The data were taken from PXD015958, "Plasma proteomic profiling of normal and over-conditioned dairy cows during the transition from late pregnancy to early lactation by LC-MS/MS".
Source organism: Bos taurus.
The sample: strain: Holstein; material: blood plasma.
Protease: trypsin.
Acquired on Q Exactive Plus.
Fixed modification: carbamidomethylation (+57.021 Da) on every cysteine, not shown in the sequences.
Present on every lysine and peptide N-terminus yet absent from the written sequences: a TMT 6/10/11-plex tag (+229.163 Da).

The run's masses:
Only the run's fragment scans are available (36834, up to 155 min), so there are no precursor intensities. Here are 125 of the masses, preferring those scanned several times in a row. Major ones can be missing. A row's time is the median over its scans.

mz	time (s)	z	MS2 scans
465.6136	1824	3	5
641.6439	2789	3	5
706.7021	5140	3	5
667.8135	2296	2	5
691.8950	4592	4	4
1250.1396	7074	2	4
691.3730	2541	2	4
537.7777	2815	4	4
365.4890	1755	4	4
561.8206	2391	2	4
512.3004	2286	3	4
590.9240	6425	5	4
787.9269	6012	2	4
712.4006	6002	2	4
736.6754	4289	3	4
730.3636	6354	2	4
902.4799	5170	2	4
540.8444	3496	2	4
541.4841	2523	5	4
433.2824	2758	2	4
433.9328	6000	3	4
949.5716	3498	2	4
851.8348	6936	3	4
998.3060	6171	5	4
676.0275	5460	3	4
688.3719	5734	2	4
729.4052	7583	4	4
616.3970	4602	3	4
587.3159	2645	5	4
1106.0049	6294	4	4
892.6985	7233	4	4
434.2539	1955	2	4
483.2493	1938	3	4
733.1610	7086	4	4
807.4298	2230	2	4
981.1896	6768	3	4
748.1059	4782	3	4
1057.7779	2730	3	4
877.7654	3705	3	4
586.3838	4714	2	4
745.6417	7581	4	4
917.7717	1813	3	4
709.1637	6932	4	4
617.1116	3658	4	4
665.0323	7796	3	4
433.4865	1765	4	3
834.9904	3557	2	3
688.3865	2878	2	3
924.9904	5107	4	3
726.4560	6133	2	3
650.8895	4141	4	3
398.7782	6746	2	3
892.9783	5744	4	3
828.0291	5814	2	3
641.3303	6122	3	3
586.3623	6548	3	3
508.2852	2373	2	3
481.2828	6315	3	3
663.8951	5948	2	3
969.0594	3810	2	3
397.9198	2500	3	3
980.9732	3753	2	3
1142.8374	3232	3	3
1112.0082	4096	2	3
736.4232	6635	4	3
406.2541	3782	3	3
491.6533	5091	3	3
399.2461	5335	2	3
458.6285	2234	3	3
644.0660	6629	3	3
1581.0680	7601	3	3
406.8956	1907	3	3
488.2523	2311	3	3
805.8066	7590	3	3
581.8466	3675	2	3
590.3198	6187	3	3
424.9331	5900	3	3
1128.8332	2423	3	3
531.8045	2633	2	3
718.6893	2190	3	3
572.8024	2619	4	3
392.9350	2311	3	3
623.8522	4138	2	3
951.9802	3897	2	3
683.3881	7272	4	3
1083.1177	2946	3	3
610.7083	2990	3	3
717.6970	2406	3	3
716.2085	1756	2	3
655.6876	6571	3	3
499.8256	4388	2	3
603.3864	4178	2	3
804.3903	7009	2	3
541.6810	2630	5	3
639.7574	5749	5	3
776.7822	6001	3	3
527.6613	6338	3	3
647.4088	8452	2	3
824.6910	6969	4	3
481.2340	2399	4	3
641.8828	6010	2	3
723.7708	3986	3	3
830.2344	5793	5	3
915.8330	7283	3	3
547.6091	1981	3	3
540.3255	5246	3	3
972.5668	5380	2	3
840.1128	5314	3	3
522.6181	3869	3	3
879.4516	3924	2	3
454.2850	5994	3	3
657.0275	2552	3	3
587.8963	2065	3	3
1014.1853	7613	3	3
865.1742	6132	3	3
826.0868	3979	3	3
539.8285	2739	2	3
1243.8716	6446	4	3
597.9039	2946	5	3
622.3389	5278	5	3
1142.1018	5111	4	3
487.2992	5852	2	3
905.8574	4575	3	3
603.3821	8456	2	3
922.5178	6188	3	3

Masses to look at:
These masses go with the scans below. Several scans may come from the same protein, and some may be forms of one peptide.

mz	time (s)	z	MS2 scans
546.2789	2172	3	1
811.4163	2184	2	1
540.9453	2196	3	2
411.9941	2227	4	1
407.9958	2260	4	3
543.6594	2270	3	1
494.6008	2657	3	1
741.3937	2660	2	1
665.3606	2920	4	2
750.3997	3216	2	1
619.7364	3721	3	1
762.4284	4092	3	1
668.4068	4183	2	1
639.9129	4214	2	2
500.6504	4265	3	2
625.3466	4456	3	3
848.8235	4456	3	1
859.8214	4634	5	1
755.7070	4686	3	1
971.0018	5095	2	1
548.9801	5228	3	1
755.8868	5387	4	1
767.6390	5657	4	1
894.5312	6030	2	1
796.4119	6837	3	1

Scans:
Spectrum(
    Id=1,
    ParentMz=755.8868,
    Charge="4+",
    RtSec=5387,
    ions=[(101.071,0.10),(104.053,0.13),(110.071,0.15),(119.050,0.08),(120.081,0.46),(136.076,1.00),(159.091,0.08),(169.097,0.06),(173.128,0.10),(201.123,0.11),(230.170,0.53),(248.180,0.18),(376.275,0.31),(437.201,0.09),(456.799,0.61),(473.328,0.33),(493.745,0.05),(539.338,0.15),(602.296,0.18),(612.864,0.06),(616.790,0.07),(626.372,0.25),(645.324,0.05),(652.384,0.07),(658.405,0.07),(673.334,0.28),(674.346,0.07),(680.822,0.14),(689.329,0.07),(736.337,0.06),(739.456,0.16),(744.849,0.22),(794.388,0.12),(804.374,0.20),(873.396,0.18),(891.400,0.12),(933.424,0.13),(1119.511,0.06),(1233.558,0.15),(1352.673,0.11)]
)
Fragment ions:
immonium Q	101.071
immonium H	110.071
immonium F	120.081
immonium Y	136.076
int(LS-CO)	173.128
int(LS)	201.123
intact tag	230.170
y1	376.275
y2	539.338
b8 2+	616.790
y3	626.372
b3	645.324
b9 2+	680.822
b10-NH3 2+	736.337
y4	739.456
b10 2+	744.849
b11 2+	794.388
b13 2+	933.424
Candidate: YDHQTQTEQQVYDIGFVLSYK - 90%
Protein: C4b-binding protein alpha chain (C4BPA, Q28065)

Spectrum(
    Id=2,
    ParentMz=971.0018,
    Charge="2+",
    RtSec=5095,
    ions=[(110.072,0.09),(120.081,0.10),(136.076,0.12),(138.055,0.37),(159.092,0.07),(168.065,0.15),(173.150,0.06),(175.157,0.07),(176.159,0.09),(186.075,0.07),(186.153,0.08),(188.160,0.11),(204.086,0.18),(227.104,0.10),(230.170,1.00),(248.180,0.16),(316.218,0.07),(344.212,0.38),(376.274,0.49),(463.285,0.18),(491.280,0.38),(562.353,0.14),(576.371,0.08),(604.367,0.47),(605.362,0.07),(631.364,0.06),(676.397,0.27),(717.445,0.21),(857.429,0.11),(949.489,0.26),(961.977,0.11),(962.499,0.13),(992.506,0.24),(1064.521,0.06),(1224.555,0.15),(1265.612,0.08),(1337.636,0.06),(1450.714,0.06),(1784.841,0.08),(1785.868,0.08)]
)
Fragment ions:
immonium F	120.081
immonium W	159.092
intact tag	230.170
a1	316.218
b1	344.212
y1	376.274
a2	463.285
b2	491.280
y2	562.353
a3	576.371
b3	604.367
y3	676.397
b4	717.445
y6	949.489
b6	992.506
y7	1064.521
y8	1224.555
b9	1265.612
y9	1337.636
y10	1450.714
Candidate: NFLICDGTDNWK - 99%
Protein: C4b-binding protein alpha chain (C4BPA, Q28065)

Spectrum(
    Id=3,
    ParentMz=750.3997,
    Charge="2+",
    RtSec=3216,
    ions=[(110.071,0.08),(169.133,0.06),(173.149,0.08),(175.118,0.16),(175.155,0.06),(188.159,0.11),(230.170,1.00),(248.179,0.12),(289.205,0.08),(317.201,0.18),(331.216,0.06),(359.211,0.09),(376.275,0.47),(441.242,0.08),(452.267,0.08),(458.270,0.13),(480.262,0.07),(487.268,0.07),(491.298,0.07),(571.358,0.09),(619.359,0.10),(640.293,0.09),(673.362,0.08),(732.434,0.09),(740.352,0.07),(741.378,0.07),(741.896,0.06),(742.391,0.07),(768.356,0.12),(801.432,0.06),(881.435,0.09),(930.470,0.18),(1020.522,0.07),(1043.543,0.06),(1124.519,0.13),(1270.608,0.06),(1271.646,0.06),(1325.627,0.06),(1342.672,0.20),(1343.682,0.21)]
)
Fragment ions:
intact tag	230.170
a1	289.205
b1	317.201
y1	376.275
a2	452.267
b2	480.262
y2	491.298
y3	619.359
b3	640.293
y4	732.434
a4	740.352
b4	768.356
b5	881.435
y6	1020.522
b7	1124.519
Candidate: SYCQLQDK - 99%
Protein: C4b-binding protein alpha chain (C4BPA, Q28065)

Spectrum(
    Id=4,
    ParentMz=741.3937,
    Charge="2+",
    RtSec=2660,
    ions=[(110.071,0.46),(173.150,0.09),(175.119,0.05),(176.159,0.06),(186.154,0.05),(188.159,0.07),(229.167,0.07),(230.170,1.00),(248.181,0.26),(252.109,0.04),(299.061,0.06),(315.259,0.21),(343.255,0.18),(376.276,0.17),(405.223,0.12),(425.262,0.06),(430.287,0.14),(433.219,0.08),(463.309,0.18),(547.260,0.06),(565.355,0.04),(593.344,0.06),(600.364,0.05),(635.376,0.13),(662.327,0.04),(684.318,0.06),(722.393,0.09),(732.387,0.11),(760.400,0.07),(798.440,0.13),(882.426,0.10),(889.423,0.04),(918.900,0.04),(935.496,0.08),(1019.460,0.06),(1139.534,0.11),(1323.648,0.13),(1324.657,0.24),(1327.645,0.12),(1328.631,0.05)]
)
Fragment ions:
immonium H	110.071
intact tag	230.170
a1	315.259
b1	343.255
y1	376.276
b2	430.287
y2	463.309
a3	565.355
b3	593.344
y3	600.364
b4	722.393
precursor-H2O 2+	732.387
y4	760.400
b5	882.426
y7	1139.534
Candidate: ISYECHSK - 99%
Protein: C4b-binding protein alpha chain (C4BPA, Q28065)

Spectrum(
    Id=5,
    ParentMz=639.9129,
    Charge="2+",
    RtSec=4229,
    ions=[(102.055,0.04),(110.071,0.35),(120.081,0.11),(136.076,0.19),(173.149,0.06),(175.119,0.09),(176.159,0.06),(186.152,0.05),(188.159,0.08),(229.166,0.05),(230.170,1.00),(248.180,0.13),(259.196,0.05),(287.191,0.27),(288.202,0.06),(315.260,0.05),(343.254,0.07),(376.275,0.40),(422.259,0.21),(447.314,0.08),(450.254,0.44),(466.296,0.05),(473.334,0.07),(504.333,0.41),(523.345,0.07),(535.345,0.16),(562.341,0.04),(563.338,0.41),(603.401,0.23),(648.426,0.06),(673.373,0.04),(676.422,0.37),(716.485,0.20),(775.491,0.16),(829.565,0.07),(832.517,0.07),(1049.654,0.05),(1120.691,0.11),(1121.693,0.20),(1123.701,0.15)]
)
Fragment ions:
immonium Y	136.076
intact tag	230.170
a1	259.196
b1	287.191
y1	376.275
a2	422.259
y2	447.314
b2	450.254
y3	504.333
a3	535.345
b3	563.338
y4	603.401
a4	648.426
b4	676.422
y5	716.485
b5	775.491
y6	829.565
b6	832.517
Candidate: GYILVGAK - 99%
Protein: C4b-binding protein alpha chain (C4BPA, Q28065)

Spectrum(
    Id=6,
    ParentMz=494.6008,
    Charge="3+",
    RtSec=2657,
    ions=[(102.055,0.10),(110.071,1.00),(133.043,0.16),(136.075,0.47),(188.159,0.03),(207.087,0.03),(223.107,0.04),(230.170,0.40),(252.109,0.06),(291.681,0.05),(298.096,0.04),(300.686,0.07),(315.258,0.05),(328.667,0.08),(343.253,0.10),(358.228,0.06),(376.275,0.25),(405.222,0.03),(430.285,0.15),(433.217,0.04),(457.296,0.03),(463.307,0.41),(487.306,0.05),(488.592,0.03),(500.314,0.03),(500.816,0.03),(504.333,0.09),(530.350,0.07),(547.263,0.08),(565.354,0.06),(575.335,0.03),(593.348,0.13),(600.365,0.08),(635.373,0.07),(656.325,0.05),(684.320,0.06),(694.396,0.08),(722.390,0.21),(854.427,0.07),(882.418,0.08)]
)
The same neutral mass as scan 4, at another charge and at about the same time. The peaks in common include scan 4's b1, b2, b3, b4, b5, y1, y2 and y3.
Fragment ions:
immonium E	102.055
immonium H	110.071
immonium C(cam)	133.043
immonium Y	136.075
intact tag	230.170
y3-H2O 2+	291.681
int(CH)	298.096
y3 2+	300.686
a1	315.258
b1	343.253
y1	376.275
b2	430.285
y2	463.307
precursor-H2O 3+	488.592
a3	565.354
b3-H2O	575.335
b3	593.348
y3	600.365
a4	694.396
b4	722.390
a5	854.427
b5	882.418
Candidate: ISYECHSK - 99%
Protein: C4b-binding protein alpha chain (C4BPA, Q28065)

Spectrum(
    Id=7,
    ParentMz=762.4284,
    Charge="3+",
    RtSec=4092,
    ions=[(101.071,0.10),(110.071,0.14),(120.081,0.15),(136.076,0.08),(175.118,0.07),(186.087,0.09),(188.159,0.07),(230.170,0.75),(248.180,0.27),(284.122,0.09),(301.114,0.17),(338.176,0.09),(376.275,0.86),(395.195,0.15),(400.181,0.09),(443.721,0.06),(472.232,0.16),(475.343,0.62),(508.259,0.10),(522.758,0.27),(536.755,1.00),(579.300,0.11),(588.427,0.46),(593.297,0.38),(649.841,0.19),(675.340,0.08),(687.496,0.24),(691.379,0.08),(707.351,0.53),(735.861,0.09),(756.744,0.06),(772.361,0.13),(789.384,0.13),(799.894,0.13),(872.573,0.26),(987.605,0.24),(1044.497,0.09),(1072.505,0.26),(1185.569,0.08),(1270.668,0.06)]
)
Fragment ions:
immonium Q	101.071
int(GQ)	186.087
intact tag	230.170
int(PGE)	284.122
int(N(deam)GQ)	301.114
b3 2+	338.176
y1	376.275
b4 2+	395.195
int(N(deam)GQV)	400.181
b5 2+	443.721
b6 2+	472.232
y2	475.343
b7 2+	536.755
y3	588.427
b8 2+	593.297
b9 2+	649.841
b3	675.340
y4	687.496
b10 2+	707.351
b11 2+	735.861
precursor-NH3 3+	756.744
b4-NH3	772.361
b4	789.384
b12 2+	799.894
y6	872.573
y7	987.605
b7	1072.505
b8	1185.569
Candidate: RCENPGELLN(deam)GQVIVK - 99%
Protein: C4b-binding protein alpha chain (C4BPA, Q28065)

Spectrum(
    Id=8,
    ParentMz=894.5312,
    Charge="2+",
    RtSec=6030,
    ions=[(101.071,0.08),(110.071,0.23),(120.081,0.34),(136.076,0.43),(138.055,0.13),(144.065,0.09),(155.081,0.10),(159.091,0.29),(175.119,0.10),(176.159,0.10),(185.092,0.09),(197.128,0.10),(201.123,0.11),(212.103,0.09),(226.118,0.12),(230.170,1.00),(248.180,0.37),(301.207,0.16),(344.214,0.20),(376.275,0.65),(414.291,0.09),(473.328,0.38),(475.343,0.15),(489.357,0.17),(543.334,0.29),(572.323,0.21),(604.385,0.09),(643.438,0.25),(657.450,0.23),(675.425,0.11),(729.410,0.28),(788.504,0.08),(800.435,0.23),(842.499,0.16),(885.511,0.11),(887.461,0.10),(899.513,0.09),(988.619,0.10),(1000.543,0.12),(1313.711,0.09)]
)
Fragment ions:
intact tag	230.170
b1	344.214
y1	376.275
y2	475.343
b3	572.323
y3	604.385
y4	675.425
y5	788.504
b5	800.435
precursor-H2O 2+	885.511
b6	887.461
y7	988.619
b7	1000.543
b10	1313.711
Candidate: NLDLDSIIAEVK - 99%
Protein: Keratin, type II cytoskeletal 2 epidermal (KRT2, P35908, Homo sapiens) (or a close relative), a common contaminant

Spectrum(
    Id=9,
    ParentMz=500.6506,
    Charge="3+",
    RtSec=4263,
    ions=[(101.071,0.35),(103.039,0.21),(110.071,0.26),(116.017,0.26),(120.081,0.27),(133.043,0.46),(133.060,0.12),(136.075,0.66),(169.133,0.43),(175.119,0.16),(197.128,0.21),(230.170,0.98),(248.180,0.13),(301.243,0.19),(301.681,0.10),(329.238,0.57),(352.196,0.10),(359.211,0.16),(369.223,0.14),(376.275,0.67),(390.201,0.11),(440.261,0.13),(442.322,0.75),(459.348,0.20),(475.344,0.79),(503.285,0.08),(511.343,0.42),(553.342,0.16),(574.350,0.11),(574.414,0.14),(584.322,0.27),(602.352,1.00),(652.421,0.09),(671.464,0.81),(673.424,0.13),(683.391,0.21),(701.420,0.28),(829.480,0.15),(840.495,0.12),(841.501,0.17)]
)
Fragment ions:
immonium Q	101.071
immonium C(cam)	133.043
int(PV-CO)	169.133
int(PV)	197.128
intact tag	230.170
a1	301.243
b1	329.238
y1	376.275
b2	442.322
y2	475.344
y3	574.414
b3	602.352
y4	671.464
a4	673.424
b4	701.420
b5	829.480
Candidate: VICVQPVVK - 99%
Protein: C4b-binding protein alpha chain (C4BPA, Q28065)

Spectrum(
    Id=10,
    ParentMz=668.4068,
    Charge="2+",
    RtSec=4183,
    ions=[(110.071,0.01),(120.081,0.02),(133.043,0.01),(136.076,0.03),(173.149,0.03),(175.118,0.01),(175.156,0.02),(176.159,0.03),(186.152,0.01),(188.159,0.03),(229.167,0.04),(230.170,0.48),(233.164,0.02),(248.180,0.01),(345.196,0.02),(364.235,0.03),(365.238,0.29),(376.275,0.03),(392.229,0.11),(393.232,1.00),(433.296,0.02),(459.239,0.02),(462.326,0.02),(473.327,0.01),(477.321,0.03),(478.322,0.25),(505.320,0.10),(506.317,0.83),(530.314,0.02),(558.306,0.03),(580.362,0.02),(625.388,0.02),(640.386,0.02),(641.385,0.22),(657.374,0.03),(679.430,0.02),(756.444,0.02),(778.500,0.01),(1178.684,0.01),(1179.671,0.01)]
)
Fragment ions:
immonium F	120.081
intact tag	230.170
b1	345.196
y1	376.275
y2	433.296
b2	459.239
a3	530.314
b3	558.306
y3	580.362
b4	657.374
y4	679.430
b5	756.444
y5	778.500
Candidate: DNVVVFGK - 90%
Protein: Complement C1q subcomponent subunit A (C1QA, Q5E9E3)

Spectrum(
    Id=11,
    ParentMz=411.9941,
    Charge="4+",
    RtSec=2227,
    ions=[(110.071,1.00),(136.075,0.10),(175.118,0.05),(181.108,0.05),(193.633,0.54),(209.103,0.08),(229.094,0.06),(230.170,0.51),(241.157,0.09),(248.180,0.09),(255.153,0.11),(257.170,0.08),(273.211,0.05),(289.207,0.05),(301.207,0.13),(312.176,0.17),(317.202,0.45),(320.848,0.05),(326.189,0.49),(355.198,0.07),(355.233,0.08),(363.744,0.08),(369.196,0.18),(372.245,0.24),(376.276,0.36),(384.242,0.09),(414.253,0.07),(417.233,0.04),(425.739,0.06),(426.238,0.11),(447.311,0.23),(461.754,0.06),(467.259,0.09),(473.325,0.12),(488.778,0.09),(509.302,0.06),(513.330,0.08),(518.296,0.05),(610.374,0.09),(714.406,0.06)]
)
Fragment ions:
immonium H	110.071
intact tag	230.170
y2 2+	257.170
a1	289.207
b1	317.202
y1	376.276
b2	414.253
y5 2+	426.238
y6 2+	461.754
y2	513.330
y7 2+	518.296
b4	610.374
Candidate: SPPVIAH(ox)GQHK - 35%; else SPPVIAHGQH(ox)K - 5%
The doubt is over which residue is modified.
Protein: C4b-binding protein alpha chain (C4BPA, Q28065), if the peptide is right

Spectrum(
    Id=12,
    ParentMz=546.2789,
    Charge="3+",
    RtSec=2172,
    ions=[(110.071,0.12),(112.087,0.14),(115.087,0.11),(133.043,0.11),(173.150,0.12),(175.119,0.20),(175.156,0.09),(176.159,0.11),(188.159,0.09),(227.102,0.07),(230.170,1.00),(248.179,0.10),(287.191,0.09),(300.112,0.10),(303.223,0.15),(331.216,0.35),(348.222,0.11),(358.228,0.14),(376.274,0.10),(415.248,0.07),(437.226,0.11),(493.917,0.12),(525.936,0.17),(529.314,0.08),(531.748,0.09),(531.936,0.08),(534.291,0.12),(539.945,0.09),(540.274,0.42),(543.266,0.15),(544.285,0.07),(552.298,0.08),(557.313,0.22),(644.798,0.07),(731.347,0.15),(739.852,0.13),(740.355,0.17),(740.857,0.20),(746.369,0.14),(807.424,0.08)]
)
Fragment ions:
immonium R-NH3	112.087
immonium C(cam)	133.043
intact tag	230.170
a1	303.223
b1	331.216
y1	376.274
b5 2+	437.226
a3	529.314
y6-H2O 2+	531.748
precursor-H2O 3+	540.274
b3	557.313
y8-H2O 2+	644.798
y4-H2O	746.369
Candidate: TPECRP(ox)DCK - 35%
Protein: C4b-binding protein alpha chain (C4BPA, Q28065), if the peptide is right

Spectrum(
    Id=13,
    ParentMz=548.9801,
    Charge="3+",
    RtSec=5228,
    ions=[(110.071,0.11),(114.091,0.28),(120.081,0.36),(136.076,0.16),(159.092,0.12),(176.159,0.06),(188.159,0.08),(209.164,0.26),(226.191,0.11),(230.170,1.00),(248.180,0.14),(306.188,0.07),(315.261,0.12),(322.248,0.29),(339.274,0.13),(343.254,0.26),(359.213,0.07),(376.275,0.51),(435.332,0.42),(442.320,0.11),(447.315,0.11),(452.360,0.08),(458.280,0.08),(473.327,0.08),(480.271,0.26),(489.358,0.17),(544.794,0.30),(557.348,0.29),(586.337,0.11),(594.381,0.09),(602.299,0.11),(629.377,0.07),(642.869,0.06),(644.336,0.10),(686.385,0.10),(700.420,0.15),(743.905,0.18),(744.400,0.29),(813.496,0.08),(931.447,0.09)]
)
Fragment ions: no assignments
Candidate: unassigned

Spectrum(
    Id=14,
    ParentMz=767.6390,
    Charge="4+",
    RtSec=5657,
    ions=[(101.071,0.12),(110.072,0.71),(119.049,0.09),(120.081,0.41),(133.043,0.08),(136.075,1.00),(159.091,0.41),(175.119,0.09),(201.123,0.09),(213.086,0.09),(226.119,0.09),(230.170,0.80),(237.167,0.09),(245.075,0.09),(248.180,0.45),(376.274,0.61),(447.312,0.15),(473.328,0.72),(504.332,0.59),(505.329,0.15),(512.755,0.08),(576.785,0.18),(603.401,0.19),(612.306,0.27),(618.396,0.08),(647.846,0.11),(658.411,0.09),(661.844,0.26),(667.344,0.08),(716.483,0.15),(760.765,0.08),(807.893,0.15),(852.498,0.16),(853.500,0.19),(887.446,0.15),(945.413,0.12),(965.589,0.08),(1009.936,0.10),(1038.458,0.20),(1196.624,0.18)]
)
Compared with scan 5, this peptide measures about 1788.72 Da heavier. The peaks in common include scan 5's y1, y2, y3, y4 and y5.
Fragment ions:
immonium Q	101.071
immonium H	110.072
immonium F	120.081
immonium C(cam)	133.043
immonium Y	136.075
intact tag	230.170
int(DE)	245.075
y1	376.274
y2	447.312
y3	504.332
b6 2+	512.755
b7 2+	576.785
y4	603.401
b8 2+	612.306
b9 2+	661.844
y5	716.483
b11 2+	807.893
b5	887.446
b13 2+	945.413
b14 2+	1009.936
b15 2+	1038.458
Candidate: FFTFDHQAVYECDEGYILVGAK - 99%
Protein: a variant or close relative of C4b-binding protein alpha chain (C4BPA, Q28065)
Likely also present: LGPLAGDVEDHLSFLEK [z=3] - y3 618.396, y5 852.498, b7 853.500, y6 965.589, b10 1196.624

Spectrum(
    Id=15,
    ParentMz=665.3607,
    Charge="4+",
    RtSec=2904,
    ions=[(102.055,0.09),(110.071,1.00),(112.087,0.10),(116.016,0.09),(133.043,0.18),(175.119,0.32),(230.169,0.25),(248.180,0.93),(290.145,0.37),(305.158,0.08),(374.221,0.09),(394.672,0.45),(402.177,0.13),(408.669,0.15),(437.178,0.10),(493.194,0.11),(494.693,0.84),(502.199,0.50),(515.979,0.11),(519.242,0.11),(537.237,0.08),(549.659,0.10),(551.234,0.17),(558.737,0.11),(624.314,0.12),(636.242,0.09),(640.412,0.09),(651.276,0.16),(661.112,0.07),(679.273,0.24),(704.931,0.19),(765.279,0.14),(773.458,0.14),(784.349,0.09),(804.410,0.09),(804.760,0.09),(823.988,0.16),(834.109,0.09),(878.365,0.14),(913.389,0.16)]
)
Fragment ions: no assignments
Candidate: not identified

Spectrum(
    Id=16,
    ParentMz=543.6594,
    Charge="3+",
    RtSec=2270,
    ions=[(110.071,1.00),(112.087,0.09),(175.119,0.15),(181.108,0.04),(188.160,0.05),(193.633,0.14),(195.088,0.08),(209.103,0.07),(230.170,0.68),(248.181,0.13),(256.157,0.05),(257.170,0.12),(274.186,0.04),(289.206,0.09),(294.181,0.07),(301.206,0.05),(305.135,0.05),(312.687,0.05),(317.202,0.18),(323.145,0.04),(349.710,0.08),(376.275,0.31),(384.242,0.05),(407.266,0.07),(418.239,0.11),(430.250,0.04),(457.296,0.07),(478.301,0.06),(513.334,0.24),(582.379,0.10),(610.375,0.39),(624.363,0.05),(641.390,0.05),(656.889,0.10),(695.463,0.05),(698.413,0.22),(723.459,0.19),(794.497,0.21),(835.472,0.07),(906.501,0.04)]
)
Fragment ions:
immonium H	110.071
int(AH-CO)	181.108
int(HG)	195.088
int(AH)	209.103
intact tag	230.170
y2 2+	257.170
a1	289.206
int(PPV)	294.181
y3-NH3 2+	312.687
b1	317.202
int(HGQ)	323.145
y4 2+	349.710
y1	376.275
int(PPVI)	407.266
y5 2+	418.239
int(PPVIA)	478.301
y2	513.334
a4	582.379
b4	610.375
y3-NH3	624.363
y3	641.390
y10 2+	656.889
a5	695.463
y4	698.413
b5	723.459
b6	794.497
y5	835.472
y6	906.501
Candidate: SPPVIAHGQHK - 99%
Protein: C4b-binding protein alpha chain (C4BPA, Q28065)

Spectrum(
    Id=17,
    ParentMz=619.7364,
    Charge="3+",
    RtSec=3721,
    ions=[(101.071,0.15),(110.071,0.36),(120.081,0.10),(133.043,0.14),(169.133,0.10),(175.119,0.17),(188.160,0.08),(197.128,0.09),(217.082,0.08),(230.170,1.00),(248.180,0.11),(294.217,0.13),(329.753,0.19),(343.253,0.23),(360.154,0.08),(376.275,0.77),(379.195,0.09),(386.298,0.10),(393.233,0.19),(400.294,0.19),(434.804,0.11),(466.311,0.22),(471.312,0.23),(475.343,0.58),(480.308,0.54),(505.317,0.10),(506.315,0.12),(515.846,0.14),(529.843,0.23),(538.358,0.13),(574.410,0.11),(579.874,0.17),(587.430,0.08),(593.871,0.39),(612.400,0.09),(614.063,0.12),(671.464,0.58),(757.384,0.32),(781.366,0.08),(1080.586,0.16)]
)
Relative to scan 9, this peptide measures about 357.26 Da heavier. Shared peaks include scan 9's y1, y2, y3 and y4.
Fragment ions:
immonium Q	101.071
immonium C(cam)	133.043
int(PV-CO)	169.133
int(PV)	197.128
intact tag	230.170
b1 2+	294.217
y1	376.275
b3 2+	400.294
y2	475.343
b4 2+	480.308
b5 2+	529.843
y3	574.410
b1	587.430
b6 2+	593.871
precursor-NH3 3+	614.063
y4	671.464
Candidate: KVICVQPVVK - 99%
Protein: C4b-binding protein alpha chain (C4BPA, Q28065)

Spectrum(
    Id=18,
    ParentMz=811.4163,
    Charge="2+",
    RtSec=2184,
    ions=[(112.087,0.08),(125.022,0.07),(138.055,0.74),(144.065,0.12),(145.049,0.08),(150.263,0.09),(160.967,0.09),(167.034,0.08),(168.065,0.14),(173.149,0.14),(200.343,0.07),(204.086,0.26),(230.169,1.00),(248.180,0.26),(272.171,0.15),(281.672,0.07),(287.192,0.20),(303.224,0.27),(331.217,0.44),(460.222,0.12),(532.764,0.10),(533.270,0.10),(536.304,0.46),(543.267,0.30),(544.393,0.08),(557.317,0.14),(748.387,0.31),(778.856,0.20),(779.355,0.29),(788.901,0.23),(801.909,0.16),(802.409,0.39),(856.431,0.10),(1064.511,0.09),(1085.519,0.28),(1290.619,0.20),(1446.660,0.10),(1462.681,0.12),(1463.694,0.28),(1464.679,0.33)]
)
Fragment ions:
immonium R-NH3	112.087
intact tag	230.169
a1	303.224
b1	331.217
y6 2+	532.764
y6 2+ isotope	533.270
y2	536.304
b7 2+	543.267
b3	557.317
y4	748.387
precursor-H2O 2+	801.909
precursor-NH3 2+	802.409
b5-NH3	856.431
y6	1064.511
b7	1085.519
y8	1290.619
Candidate: TPECRPDCK with an M+1 precursor - 95%
Protein: C4b-binding protein alpha chain (C4BPA, Q28065)

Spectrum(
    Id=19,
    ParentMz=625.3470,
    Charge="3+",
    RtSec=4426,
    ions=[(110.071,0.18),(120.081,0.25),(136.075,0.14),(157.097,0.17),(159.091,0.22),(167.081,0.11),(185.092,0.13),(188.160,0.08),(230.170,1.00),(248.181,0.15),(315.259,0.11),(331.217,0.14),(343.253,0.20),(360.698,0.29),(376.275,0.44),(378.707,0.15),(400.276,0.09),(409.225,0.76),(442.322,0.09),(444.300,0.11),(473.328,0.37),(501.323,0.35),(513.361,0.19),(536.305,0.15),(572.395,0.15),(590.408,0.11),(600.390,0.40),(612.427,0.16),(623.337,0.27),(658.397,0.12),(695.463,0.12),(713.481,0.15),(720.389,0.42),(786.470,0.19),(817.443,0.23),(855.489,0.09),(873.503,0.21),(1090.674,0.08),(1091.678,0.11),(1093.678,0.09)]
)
Fragment ions:
int(GV)	157.097
immonium W	159.091
int(SP-H2O)	167.081
int(SP)	185.092
intact tag	230.170
b1	331.217
y4 2+	360.698
y1	376.275
y5 2+	409.225
b2	444.300
a3	473.328
b3	501.323
y2	536.305
a4	572.395
b4	600.390
y3	623.337
y4	720.389
b5	786.470
y5	817.443
b6-H2O	855.489
b6	873.503
Candidate: TIGVWSPSPPSCK - 99%
Protein: C4b-binding protein alpha chain (C4BPA, Q28065)

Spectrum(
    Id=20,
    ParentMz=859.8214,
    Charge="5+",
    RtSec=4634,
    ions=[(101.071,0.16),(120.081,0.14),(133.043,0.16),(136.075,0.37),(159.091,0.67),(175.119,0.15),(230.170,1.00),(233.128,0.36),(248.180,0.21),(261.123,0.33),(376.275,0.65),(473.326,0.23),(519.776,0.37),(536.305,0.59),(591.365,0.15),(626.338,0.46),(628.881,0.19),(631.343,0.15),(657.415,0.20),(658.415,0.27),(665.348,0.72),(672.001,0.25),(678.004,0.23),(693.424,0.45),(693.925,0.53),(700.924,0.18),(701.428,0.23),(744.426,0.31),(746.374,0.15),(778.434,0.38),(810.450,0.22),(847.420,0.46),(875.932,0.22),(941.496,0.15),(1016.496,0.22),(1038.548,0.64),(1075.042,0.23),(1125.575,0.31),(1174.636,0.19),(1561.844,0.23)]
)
Fragment ions:
immonium Q	101.071
immonium F	120.081
immonium C(cam)	133.043
immonium Y	136.075
immonium W	159.091
intact tag	230.170
int(PY-CO)	233.128
int(PY)	261.123
y1	376.275
y6 2+	519.776
y2	536.305
b6 2+	626.338
y3	665.348
y4	778.434
b10 2+	847.420
b11 2+	875.932
y5	941.496
b14-H2O 2+	1016.496
y6	1038.548
b15 2+	1075.042
y7	1125.575
Candidate: CHFGYKPETDGPTTVTCQSNLEWSPYIECK with an M+3 precursor - 80%; else CHFGYKPETDGPTTVTCQSN(deam)LEWSPYIECK with an M+2 precursor - 5%
The 1 Da shift has two readings: isotope or deamidation.
Protein: C4b-binding protein alpha chain (C4BPA, Q28065)

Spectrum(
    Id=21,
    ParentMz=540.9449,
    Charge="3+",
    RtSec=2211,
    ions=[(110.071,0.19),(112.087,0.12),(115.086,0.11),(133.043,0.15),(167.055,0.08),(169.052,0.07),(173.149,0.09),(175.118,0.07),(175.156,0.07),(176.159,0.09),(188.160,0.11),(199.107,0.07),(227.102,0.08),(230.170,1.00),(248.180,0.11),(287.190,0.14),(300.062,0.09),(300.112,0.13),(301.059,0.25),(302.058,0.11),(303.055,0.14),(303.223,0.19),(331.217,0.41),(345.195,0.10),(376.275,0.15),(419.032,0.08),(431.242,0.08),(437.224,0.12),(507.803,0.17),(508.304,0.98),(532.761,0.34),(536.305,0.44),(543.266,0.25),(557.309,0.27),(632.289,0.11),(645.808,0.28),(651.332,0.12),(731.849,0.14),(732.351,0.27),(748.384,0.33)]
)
Fragment ions:
immonium R-NH3	112.087
immonium C(cam)	133.043
intact tag	230.170
a1	303.223
b1	331.217
y1	376.275
b5 2+	437.224
y6 2+	532.761
y2	536.305
b7 2+	543.266
b3	557.309
y8 2+	645.808
y3	651.332
y4	748.384
Candidate: TPECRPDCK - 99%
Protein: C4b-binding protein alpha chain (C4BPA, Q28065)

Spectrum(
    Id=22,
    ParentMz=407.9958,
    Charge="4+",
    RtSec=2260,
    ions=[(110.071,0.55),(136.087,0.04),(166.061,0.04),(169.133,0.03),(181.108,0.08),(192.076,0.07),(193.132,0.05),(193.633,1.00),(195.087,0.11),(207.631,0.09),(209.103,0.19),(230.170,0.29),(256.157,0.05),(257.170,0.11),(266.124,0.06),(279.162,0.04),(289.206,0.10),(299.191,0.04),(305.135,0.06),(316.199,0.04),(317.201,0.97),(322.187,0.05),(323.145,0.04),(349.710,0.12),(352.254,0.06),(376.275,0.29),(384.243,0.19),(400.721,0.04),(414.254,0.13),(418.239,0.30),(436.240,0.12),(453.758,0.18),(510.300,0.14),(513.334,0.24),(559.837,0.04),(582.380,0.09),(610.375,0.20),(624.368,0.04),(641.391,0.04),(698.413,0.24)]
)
The same neutral mass as scan 16, at another charge and at about the same time. The peaks in common include that scan's b4, y1, y2, y2 2+, y3, y4, y4 2+ and y5 2+.
Fragment ions:
immonium H	110.071
int(AH-CO)	181.108
int(HG)	195.087
int(AH)	209.103
intact tag	230.170
y2 2+	257.170
int(QH)	266.124
y5 3+	279.162
a1	289.206
b1	317.201
int(IAH)	322.187
int(HGQ)	323.145
y4 2+	349.710
y1	376.275
b2	414.254
y5 2+	418.239
y6 2+	453.758
y7 2+	510.300
y2	513.334
y8 2+	559.837
a4	582.380
b4	610.375
y3-NH3	624.368
y3	641.391
y4	698.413
Candidate: SPPVIAHGQHK - 99%
Protein: C4b-binding protein alpha chain (C4BPA, Q28065)

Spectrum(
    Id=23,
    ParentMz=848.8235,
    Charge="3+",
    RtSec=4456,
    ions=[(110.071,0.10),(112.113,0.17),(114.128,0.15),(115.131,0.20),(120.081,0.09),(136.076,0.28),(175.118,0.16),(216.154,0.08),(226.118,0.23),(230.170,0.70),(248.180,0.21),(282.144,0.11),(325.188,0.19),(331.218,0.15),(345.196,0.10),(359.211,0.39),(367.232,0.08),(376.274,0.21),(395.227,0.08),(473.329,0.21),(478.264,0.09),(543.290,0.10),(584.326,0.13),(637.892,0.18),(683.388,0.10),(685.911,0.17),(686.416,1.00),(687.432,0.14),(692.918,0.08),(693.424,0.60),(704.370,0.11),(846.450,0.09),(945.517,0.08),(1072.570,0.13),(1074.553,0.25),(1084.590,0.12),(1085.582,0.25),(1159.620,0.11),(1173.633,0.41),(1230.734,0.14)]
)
Fragment ions:
immonium Y	136.076
intact tag	230.170
int(PQV)	325.188
a1	331.218
b1	359.211
y1	376.274
b3	584.326
y7 2+	637.892
b4	683.388
y8 2+	686.416
y4-H2O	687.432
b5	846.450
b6	945.517
b8	1173.633
Candidate: EPQVYVLDPPKDELSK - 75%

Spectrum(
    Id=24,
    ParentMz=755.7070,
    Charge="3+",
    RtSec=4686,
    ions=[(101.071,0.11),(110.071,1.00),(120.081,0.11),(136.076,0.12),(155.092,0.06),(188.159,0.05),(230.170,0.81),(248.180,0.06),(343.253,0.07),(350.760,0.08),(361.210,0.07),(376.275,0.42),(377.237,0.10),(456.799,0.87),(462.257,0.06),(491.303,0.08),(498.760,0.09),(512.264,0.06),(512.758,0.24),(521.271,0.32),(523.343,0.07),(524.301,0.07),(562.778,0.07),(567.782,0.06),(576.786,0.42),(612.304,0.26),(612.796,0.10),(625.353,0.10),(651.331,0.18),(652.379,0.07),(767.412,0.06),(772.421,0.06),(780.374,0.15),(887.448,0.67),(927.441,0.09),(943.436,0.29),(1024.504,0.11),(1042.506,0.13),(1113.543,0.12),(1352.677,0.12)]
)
Fragment ions:
immonium Q	101.071
immonium H	110.071
immonium F	120.081
immonium Y	136.076
intact tag	230.170
y1	376.275
b1	377.237
y2	491.303
b6 2+	512.758
b2	524.301
b7-H2O 2+	567.782
b7 2+	576.786
b8 2+	612.304
y8-NH3 2+	612.796
b3	625.353
y3	651.331
b4	772.421
y4	780.374
b5	887.448
y5	943.436
b6	1024.504
y6	1042.506
y7	1113.543
Candidate: FFTFDHQAVYECDK - 99%
Protein: C4b-binding protein alpha chain (C4BPA, Q28065)

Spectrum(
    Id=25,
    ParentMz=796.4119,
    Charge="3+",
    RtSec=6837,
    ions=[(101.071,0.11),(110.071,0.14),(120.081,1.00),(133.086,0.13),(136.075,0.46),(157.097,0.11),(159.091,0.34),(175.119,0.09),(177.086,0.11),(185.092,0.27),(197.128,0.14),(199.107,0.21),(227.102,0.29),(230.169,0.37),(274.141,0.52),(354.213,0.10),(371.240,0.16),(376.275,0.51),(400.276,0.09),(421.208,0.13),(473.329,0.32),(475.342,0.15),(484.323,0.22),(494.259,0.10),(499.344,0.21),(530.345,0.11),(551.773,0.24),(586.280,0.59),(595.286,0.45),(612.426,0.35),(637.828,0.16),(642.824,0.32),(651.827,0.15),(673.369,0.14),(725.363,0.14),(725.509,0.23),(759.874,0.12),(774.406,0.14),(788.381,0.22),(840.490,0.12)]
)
Fragment ions:
immonium H	110.071
immonium F	120.081
immonium Y	136.075
int(PS-CO)	157.097
y2	177.086
int(PS)	185.092
intact tag	230.169
y3	274.141
y4	421.208
b7 2+	494.259
b8 2+	551.773
b9-H2O 2+	586.280
b9 2+	595.286
b10-H2O 2+	642.824
b10 2+	651.827
b11 2+	725.363
b12-H2O 2+	759.874
b13-H2O 2+	788.381
Candidate: IYHGSEADSIFSGFLIFPSA - 80%
Protein: Complement C1q subcomponent subunit A (C1QA, Q5E9E3), if the peptide is right
Likely also present: VTNETLTLTFTVLQDIPVR [z=3] - y1 175.119, y3 371.240, y4 484.323, b4 673.369, y7 840.490

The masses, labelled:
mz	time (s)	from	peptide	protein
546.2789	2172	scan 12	TPECRP(ox)DCK (only a guess)	C4BPA, if the peptide is right
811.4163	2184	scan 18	TPECRPDCK with an M+1 precursor	C4BPA
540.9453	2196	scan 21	TPECRPDCK	C4BPA
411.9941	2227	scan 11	SPPVIAH(ox)GQHK (only a guess)	C4BPA, if the peptide is right
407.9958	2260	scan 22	SPPVIAHGQHK	C4BPA
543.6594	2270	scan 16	SPPVIAHGQHK	C4BPA
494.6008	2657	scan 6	ISYECHSK	C4BPA
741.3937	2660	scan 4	ISYECHSK	C4BPA
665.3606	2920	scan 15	not assigned	-
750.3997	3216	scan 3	SYCQLQDK	C4BPA
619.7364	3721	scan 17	KVICVQPVVK	C4BPA
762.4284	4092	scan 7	RCENPGELLN(deam)GQVIVK	C4BPA
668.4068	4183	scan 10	DNVVVFGK	C1QA
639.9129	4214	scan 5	GYILVGAK	C4BPA
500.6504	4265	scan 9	VICVQPVVK	C4BPA
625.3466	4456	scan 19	TIGVWSPSPPSCK	C4BPA
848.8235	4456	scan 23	EPQVYVLDPPKDELSK (uncertain)	-
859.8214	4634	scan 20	CHFGYKPETDGPTTVTCQSNLEWSPYIECK with an M+3 precursor (uncertain)	C4BPA
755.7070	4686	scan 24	FFTFDHQAVYECDK	C4BPA
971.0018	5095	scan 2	NFLICDGTDNWK	C4BPA
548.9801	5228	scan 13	not assigned	-
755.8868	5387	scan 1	YDHQTQTEQQVYDIGFVLSYK	C4BPA
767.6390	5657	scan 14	FFTFDHQAVYECDEGYILVGAK	a variant or close relative of C4BPA
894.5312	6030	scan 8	NLDLDSIIAEVK	KRT2 of Homo sapiens (or a close relative), a contaminant
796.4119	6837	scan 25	IYHGSEADSIFSGFLIFPSA (uncertain)	C1QA, if the peptide is right

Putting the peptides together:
- Scans 1, 2, 3, 4, 5, 6, 7, 9, 14, 16, 17, 18, 19, 20, 21, 22 and 24: 14 peptides of C4b-binding protein alpha chain (C4BPA, Q28065) or of its close relatives. Scans 11 and 12 may belong here too.